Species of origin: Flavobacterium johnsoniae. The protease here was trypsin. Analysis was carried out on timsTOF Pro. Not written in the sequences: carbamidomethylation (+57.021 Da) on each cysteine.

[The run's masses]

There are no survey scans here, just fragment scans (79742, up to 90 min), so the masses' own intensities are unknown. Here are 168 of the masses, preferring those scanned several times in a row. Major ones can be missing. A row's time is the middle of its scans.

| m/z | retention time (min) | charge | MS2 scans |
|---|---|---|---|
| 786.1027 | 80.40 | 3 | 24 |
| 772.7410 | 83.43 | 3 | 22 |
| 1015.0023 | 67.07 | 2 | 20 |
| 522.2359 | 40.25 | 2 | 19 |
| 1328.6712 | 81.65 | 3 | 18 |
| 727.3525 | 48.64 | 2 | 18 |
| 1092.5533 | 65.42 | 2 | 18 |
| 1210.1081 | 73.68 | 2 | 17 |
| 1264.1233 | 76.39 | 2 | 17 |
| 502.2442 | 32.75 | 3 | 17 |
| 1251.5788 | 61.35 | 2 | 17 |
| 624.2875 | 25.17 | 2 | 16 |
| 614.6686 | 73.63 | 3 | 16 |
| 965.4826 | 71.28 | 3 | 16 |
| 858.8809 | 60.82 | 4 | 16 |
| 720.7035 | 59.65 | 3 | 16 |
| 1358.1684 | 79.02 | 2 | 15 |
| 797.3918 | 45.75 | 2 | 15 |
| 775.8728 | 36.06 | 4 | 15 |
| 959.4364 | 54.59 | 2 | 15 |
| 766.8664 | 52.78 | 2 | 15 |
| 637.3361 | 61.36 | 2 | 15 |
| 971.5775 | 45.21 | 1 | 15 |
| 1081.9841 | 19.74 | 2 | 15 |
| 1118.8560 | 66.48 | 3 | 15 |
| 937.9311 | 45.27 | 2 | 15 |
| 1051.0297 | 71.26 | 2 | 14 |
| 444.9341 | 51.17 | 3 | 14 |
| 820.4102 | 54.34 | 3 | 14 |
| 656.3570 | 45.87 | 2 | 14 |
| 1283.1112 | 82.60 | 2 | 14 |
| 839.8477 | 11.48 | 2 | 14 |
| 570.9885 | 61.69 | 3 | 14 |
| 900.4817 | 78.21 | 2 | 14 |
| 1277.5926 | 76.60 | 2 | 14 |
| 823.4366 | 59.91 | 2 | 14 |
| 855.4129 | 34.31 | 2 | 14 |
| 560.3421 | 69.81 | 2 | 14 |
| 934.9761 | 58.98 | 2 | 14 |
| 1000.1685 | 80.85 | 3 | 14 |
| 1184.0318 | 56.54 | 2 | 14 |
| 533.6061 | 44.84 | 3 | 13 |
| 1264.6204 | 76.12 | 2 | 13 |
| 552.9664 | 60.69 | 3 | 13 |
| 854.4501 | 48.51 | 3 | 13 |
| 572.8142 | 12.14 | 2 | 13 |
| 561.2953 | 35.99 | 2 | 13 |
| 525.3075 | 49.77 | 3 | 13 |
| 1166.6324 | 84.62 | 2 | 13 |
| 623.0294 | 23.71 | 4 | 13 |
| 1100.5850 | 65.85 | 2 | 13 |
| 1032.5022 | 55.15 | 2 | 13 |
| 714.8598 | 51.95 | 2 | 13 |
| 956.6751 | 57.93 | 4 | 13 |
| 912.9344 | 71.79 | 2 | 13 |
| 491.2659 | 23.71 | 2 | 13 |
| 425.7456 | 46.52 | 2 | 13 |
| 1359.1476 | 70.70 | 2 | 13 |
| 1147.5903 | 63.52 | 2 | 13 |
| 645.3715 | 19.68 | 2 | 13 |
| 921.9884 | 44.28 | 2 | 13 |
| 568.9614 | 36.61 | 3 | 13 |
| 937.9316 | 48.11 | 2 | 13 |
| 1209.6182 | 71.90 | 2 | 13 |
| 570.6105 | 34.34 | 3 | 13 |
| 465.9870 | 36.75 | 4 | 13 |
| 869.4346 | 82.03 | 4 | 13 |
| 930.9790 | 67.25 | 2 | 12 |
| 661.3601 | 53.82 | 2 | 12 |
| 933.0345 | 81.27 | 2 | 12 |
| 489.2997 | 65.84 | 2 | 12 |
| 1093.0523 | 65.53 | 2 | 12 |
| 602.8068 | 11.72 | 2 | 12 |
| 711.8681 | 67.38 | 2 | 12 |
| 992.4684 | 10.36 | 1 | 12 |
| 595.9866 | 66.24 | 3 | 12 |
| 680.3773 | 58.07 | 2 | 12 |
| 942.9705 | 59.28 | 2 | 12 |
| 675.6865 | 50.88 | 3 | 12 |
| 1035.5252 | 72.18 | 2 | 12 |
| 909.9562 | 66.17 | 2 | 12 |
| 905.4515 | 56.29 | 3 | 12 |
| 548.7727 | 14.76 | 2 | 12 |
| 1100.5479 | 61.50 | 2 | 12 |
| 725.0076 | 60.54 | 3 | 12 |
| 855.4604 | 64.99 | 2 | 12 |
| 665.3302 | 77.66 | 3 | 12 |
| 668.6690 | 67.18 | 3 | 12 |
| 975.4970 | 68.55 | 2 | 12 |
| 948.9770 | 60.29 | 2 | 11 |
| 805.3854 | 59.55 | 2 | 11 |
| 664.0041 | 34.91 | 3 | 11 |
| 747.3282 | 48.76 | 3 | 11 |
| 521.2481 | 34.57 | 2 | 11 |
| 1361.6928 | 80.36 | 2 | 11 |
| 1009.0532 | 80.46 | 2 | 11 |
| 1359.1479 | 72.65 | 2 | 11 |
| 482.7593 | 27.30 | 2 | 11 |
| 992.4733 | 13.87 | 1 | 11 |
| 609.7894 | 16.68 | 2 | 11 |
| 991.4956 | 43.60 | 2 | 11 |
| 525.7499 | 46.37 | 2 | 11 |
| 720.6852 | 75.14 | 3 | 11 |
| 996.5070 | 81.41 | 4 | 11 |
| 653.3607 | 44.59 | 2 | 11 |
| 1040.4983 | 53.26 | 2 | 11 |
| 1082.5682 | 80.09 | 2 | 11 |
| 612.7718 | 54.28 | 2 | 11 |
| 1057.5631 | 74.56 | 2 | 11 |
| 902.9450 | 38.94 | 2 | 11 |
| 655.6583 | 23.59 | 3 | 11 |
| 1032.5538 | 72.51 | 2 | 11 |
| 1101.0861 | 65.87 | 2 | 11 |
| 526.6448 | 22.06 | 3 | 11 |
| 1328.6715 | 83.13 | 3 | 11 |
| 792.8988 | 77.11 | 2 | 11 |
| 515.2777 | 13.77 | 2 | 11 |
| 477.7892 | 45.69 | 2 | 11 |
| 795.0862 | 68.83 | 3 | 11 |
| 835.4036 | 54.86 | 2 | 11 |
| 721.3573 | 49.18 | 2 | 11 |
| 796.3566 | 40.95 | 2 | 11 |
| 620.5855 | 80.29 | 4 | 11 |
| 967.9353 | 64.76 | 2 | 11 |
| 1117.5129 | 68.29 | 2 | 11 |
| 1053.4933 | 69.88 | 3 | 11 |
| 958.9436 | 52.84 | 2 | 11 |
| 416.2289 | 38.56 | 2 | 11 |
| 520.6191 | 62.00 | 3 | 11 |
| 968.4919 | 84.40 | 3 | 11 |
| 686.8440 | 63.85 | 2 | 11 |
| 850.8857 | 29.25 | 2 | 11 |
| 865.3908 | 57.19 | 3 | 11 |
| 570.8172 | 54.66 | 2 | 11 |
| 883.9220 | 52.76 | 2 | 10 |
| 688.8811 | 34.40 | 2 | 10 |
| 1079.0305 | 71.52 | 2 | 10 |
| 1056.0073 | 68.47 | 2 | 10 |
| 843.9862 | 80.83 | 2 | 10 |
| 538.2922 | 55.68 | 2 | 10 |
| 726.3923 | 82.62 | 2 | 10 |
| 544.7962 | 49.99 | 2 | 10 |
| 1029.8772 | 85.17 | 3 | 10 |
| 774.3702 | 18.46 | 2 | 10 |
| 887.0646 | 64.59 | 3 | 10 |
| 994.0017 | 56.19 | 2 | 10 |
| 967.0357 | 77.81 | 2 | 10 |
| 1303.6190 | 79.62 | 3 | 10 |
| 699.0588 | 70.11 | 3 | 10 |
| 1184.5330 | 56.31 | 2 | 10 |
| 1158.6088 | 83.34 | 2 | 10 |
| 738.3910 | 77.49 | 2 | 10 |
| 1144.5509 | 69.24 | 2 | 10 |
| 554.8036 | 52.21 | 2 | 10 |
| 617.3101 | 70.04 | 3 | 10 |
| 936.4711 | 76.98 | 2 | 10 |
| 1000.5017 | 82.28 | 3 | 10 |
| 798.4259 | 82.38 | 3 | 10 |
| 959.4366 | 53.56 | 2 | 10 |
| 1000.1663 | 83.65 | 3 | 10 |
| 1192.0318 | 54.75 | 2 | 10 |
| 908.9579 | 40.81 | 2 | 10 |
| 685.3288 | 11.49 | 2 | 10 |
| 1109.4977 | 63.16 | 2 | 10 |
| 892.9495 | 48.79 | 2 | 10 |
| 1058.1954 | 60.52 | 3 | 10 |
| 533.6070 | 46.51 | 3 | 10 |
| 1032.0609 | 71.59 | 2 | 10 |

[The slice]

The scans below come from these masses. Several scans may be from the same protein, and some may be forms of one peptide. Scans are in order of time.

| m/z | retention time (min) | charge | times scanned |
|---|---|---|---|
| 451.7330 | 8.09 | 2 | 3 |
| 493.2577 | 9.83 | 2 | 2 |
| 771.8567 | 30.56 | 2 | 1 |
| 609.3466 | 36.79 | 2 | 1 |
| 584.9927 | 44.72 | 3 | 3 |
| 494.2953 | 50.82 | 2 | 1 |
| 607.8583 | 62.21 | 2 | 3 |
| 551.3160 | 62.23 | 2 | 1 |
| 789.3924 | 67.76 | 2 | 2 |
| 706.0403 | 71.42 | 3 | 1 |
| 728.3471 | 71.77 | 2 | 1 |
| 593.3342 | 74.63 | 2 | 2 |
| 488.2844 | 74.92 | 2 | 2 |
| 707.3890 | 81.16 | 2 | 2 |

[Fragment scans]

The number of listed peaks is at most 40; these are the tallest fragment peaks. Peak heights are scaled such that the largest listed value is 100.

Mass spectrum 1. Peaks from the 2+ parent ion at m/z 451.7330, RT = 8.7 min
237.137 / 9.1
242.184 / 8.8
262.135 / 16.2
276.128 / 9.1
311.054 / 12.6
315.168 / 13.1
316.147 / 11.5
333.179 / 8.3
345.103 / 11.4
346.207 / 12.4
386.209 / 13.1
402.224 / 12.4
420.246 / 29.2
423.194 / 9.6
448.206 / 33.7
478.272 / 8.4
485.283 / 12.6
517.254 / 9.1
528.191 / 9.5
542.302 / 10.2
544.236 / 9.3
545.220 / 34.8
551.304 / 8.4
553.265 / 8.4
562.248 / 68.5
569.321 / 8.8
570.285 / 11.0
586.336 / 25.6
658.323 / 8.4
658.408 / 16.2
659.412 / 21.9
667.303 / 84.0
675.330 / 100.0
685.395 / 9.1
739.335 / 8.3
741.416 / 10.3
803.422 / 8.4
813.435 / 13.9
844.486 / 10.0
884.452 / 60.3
Best match: QVINDDAK
P(correct): 0.99
Peaks accounted for: {"315.168": "y3-H2O", "316.147": "y3-NH3", "333.179": "y3", "345.103": "int(NDD)", "448.206": "y4", "544.236": "y5-H2O", "545.220": "y5-NH3", "553.265": "b5-NH3", "562.248": "y5", "570.285": "b5", "667.303": "b6-H2O", "675.330": "y6", "739.335": "b7-NH3"}

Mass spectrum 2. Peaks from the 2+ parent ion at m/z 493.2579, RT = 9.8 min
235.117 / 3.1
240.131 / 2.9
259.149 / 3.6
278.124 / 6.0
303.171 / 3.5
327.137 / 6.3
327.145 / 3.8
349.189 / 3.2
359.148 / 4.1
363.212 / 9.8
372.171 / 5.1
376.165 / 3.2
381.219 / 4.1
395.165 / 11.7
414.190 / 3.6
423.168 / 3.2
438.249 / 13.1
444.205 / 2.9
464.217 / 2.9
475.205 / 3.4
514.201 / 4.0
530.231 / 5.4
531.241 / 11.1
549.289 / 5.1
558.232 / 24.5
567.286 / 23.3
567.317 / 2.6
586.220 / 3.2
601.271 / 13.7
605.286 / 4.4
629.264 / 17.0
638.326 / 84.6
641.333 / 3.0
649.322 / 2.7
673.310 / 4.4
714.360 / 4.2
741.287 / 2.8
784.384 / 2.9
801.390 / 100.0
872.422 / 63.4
Best match: LAYAEGHPK
P(correct): 0.99
Peaks accounted for: {"235.117": "int(HP)", "363.212": "y3-H2O", "381.219": "y3", "395.165": "int(AEGH)", "438.249": "y4", "549.289": "y5-H2O", "567.286": "y5", "605.286": "b6", "638.326": "y6", "801.390": "y7", "872.422": "y8"}

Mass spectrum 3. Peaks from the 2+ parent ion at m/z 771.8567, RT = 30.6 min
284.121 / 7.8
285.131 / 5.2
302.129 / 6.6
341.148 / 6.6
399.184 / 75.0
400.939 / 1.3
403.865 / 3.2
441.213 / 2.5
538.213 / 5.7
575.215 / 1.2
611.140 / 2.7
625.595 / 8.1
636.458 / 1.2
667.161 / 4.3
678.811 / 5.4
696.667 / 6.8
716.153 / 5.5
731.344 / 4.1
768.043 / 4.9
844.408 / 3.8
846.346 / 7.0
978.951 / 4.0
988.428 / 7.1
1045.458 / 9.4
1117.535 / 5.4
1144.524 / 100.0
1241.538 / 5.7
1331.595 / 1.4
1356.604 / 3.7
Best match: [-17.0265]-QMRDYMIDVFNK
P(correct): 0.35
Peaks accounted for: {"399.184": "b3", "1144.524": "y9"}

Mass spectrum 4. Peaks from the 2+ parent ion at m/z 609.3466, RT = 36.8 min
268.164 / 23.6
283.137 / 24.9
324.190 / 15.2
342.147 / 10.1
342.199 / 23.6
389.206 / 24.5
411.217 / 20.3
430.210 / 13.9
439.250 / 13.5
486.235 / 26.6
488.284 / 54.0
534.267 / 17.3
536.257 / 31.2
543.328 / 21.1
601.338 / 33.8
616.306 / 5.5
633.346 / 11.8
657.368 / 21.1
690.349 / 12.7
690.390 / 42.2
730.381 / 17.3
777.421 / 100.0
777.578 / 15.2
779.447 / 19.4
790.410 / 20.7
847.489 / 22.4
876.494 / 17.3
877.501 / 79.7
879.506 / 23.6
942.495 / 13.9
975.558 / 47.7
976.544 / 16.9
Best match: EIVVSFNGKPK
P(correct): 0.99
Peaks accounted for: {"324.190": "b3-H2O", "342.199": "b3", "488.284": "y9++", "543.328": "y5", "690.390": "y6", "777.421": "y7", "876.494": "y8", "975.558": "y9"}

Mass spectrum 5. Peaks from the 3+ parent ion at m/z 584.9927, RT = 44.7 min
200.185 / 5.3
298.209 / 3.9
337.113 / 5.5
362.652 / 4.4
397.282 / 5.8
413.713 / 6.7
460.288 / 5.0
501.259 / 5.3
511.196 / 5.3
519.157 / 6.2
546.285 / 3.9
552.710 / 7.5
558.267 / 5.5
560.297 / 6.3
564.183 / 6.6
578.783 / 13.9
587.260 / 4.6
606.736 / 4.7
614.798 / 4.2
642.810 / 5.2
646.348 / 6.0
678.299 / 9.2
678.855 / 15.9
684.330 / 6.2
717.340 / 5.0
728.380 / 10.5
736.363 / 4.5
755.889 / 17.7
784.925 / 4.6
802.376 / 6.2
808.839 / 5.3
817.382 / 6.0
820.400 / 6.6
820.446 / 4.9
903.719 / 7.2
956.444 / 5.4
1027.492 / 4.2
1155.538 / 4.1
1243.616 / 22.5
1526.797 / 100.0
Best match: LLAVINSQEHFEKPK
P(correct): 0.90
Peaks accounted for: {"298.209": "b3", "397.282": "b4", "678.855": "y11++", "728.380": "y12++", "820.446": "y14++", "1243.616": "y10", "1526.797": "y13"}

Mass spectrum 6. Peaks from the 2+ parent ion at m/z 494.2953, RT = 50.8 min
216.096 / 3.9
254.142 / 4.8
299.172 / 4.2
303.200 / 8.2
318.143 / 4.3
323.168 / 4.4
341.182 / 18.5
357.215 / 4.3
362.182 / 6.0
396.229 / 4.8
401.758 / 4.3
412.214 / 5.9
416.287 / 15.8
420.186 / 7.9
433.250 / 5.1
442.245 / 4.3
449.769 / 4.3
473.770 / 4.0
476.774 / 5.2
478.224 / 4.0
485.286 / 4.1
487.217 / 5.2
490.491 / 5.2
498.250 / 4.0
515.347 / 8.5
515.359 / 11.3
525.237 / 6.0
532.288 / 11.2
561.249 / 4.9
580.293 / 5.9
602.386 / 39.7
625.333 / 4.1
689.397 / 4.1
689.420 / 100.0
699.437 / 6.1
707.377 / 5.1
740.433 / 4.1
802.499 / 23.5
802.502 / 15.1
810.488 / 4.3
Best match: ANLSSVIGVK
P(correct): 0.99
Peaks accounted for: {"299.172": "b3", "303.200": "y3", "357.215": "int(SVIG)", "401.758": "y8++", "416.287": "y4", "449.769": "y9-H2O++", "485.286": "precursor-H2O++", "515.359": "y5", "602.386": "y6", "689.420": "y7", "802.502": "y8"}

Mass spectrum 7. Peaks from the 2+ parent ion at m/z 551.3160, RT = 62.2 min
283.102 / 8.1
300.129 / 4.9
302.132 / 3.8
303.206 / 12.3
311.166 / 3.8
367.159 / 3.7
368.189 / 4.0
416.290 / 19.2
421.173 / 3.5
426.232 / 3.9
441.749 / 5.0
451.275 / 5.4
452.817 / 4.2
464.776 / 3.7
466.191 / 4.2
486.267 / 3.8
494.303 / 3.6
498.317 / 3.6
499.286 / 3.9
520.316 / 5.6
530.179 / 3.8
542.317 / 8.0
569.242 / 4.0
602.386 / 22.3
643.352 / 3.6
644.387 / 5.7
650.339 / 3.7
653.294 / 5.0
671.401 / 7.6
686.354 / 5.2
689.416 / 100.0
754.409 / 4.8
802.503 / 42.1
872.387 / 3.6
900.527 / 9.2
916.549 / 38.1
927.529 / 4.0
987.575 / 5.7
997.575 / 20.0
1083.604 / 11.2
Against scan 6, this peptide measures about 114.04 Da heavier. The peaks in common include that scan's y3, y4, y6, y7 and y8.
Best match: NANLSSVIGVK
P(correct): 0.99
Peaks accounted for: {"283.102": "b3-NH3", "300.129": "b3", "303.206": "y3", "416.290": "y4", "494.303": "y10++", "542.317": "precursor-H2O++", "602.386": "y6", "671.401": "y7-H2O", "686.354": "b7", "689.416": "y7", "802.503": "y8", "916.549": "y9", "987.575": "y10"}

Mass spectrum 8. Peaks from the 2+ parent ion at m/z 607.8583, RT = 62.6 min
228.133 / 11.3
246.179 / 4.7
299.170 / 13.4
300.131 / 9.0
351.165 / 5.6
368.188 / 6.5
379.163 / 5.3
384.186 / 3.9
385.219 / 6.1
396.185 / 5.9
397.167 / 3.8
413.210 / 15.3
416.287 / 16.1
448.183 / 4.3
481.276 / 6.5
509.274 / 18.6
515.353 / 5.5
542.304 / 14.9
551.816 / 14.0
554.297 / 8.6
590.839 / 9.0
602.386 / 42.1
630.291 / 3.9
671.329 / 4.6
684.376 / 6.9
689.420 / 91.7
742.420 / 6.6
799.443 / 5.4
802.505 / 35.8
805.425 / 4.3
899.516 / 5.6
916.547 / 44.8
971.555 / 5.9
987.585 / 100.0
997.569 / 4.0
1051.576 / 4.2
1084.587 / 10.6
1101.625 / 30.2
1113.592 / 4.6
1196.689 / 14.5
Against scan 7, the neutral mass is about 113.08 Da heavier. The peaks in common include scan 7's y4, y6, y7, y8, y9 and y10. Moved by the same mass: scan 7's b3 to 413.210 (b4 here), b7 to 799.443 (b8 here).
Best match: INANLSSVIGVK
P(correct): 0.99
Peaks accounted for: {"228.133": "b2", "246.179": "y2", "299.170": "b3", "300.131": "int(NAN)", "385.219": "a4", "396.185": "b4-NH3", "413.210": "b4", "416.287": "y4", "509.274": "b5-NH3", "515.353": "y5", "542.304": "y11-H2O++", "602.386": "y6", "689.420": "y7", "799.443": "b8", "802.505": "y8", "899.516": "y9-NH3", "916.547": "y9", "987.585": "y10", "1051.576": "b11-NH3", "1084.587": "y11-NH3", "1101.625": "y11"}

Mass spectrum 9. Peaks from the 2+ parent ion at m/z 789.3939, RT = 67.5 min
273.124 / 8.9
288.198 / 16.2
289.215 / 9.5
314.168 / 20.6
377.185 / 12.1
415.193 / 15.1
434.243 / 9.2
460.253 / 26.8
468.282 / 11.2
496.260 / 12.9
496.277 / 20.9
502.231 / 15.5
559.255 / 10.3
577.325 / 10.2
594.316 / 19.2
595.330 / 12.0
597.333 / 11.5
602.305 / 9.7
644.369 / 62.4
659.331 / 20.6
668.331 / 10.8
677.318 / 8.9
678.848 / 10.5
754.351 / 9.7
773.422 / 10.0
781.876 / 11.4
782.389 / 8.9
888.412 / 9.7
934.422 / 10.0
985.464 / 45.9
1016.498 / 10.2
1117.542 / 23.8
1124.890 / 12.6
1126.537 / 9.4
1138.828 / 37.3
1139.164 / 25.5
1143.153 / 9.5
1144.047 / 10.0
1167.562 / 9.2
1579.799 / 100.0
Best match: EIAFTDQEALGDLR
P(correct): 0.99
Peaks accounted for: {"288.198": "y2", "314.168": "b3", "460.253": "y4", "644.369": "y6", "659.331": "y12-H2O++", "668.331": "y12++", "677.318": "b6", "773.422": "y7", "934.422": "b8", "1016.498": "y9", "1117.542": "y10"}

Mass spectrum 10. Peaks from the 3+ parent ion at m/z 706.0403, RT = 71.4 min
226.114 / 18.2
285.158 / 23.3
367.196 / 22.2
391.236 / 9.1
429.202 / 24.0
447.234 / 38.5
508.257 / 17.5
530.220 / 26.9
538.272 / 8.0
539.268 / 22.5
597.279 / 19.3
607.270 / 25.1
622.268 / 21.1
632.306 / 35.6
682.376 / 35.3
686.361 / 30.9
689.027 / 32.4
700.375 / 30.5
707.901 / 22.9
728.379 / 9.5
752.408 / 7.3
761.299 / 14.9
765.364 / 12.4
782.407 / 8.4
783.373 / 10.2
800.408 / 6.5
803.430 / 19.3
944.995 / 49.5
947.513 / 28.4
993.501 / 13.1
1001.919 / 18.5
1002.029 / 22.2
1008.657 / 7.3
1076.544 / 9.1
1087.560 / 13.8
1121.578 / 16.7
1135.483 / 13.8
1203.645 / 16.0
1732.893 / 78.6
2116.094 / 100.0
Best match: LNGVETWLKPTTEWQSVK
P(correct): 0.90
Peaks accounted for: {"285.158": "b3", "367.196": "b4-NH3", "429.202": "int(PTTE)", "538.272": "y9++", "597.279": "b6-NH3", "700.375": "precursor-NH3+++", "783.373": "b7-NH3", "800.408": "b7", "944.995": "y16++", "993.501": "y17-NH3++", "1002.029": "y17++", "1121.578": "b10-NH3", "1203.645": "y10", "1732.893": "y14"}

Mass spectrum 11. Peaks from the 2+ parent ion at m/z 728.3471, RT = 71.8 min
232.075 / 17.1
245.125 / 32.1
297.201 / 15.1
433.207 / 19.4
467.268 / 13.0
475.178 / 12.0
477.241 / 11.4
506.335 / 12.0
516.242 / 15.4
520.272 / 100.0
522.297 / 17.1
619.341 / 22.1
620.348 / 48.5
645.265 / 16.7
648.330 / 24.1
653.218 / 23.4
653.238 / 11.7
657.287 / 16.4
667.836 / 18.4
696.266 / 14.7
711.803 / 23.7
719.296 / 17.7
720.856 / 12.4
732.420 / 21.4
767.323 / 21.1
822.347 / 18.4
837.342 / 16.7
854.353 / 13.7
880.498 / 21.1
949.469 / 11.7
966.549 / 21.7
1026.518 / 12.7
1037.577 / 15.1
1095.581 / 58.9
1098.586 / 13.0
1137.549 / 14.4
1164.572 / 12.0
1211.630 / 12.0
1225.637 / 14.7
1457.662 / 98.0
Best match: ACEESFLVPFEK
P(correct): 0.99
Peaks accounted for: {"232.075": "b2", "520.272": "y4", "619.341": "y5", "732.420": "y6", "837.342": "b7", "966.549": "y8", "1095.581": "y9"}

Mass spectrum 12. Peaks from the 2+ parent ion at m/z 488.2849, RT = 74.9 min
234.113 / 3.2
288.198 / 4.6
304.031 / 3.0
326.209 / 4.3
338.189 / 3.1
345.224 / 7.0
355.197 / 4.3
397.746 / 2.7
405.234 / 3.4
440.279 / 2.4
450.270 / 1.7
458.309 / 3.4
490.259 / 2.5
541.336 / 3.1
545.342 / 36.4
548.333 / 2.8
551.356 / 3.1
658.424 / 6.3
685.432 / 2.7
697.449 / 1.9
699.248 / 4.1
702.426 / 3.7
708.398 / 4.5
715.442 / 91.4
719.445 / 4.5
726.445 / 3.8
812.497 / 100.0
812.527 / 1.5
Best match: YPGLSLGLR
P(correct): 0.99
Peaks accounted for: {"288.198": "y2", "345.224": "y3", "355.197": "int(PGLS)", "397.746": "y8-H2O++", "458.309": "y4", "545.342": "y5", "658.424": "y6", "697.449": "y7-H2O", "715.442": "y7", "812.497": "y8"}

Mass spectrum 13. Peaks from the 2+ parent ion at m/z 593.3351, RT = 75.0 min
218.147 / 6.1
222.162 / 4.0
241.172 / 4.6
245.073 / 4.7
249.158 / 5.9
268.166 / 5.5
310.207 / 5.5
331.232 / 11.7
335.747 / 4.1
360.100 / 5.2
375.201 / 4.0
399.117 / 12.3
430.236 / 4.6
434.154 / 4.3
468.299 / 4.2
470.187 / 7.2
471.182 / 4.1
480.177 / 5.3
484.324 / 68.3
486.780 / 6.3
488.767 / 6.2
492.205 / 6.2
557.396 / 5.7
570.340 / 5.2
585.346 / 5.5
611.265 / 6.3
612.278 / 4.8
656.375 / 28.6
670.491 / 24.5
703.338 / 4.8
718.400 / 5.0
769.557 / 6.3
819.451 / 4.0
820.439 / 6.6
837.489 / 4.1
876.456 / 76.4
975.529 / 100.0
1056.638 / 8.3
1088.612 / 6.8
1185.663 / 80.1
Best match: PIVGYGDPVLR
P(correct): 0.99
Peaks accounted for: {"484.324": "y4", "656.375": "y6", "876.456": "y8", "975.529": "y9", "1088.612": "y10", "1185.663": "precursor"}

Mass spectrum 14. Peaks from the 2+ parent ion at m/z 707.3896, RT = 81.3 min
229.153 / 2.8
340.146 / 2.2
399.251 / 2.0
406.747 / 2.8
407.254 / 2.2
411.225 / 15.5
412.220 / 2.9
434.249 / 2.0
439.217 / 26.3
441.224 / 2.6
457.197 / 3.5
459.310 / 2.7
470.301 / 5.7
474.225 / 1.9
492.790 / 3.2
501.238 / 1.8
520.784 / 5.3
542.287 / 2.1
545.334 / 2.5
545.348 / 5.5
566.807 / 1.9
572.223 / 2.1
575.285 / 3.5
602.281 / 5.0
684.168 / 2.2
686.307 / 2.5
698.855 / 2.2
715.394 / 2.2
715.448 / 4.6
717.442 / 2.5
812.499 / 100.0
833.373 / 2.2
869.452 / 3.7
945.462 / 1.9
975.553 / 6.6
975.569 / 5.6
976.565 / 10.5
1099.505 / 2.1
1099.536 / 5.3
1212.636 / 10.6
Compared with scan 12, the neutral mass is about 438.21 Da heavier. Shared peaks include scan 12's y5, y7 and y8.
Best match: [-17.0265]-QLDVYPGLSLGLR
P(correct): 0.90
Peaks accounted for: {"340.146": "b3", "406.747": "y8++", "411.225": "a4", "439.217": "b4", "545.334": "y5", "602.281": "b5", "715.448": "y7", "812.499": "y8", "869.452": "b8", "975.569": "y9"}

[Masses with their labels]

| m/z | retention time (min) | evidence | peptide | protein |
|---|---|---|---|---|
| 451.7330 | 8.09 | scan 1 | QVINDDAK | Peptidase family M1, membrane alanine aminopeptidase (A5FFZ0) |
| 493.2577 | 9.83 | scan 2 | LAYAEGHPK | DUF4369 domain-containing protein (A0A1M5QN41) |
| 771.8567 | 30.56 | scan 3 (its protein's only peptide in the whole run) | [-17.0265]-QMRDYMIDVFNK (only a guess) | Uncharacterized protein (A0A1J7BXE0), if the peptide is right (rests on one peptide) |
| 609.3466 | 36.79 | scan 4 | EIVVSFNGKPK | Peptidase family M1, membrane alanine aminopeptidase (A5FFZ0) |
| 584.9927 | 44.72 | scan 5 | LLAVINSQEHFEKPK | DUF3298 domain-containing protein (A0A1M5G9Z6) |
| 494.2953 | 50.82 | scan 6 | ANLSSVIGVK | Outer membrane protein beta-barrel domain-containing protein (A0A1M5RBA5) |
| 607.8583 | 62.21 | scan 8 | INANLSSVIGVK | Outer membrane protein beta-barrel domain-containing protein (A0A1M5RBA5) |
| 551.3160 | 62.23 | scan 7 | NANLSSVIGVK | Outer membrane protein beta-barrel domain-containing protein (A0A1M5RBA5) |
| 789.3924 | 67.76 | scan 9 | EIAFTDQEALGDLR | HTH cro/C1-type domain-containing protein (A0A1M5FYR8) |
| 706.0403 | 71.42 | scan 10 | LNGVETWLKPTTEWQSVK | Peptidase family M1, membrane alanine aminopeptidase (A5FFZ0) |
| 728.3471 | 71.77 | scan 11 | ACEESFLVPFEK | DUF3298 domain-containing protein (A0A1M5G9Z6) |
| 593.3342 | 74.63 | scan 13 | PIVGYGDPVLR | def |
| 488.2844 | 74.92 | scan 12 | YPGLSLGLR | Outer membrane protein beta-barrel domain-containing protein (A0A1M5RBA5) |
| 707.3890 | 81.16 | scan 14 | [-17.0265]-QLDVYPGLSLGLR | Outer membrane protein beta-barrel domain-containing protein (A0A1M5RBA5) |

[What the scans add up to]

- Scans 1, 4 and 10: 3 peptides of Peptidase family M1, membrane alanine aminopeptidase (Fjoh_2867, A5FFZ0). These scans cover residues 127-137, 426-433 and 511-528 of its 551 residues.
- Scans 5 and 11: 2 peptides of DUF3298 domain-containing protein (SAMN05444388_101312, A0A1M5G9Z6). These scans cover residues 294-308 and 347-358 of its 371 residues.
- Scans 6, 7, 8, 12 and 14: 5 peptides of Outer membrane protein beta-barrel domain-containing protein (SAMN05444388_10882, A0A1M5RBA5). These scans cover residues 99-123 of its 177 residues.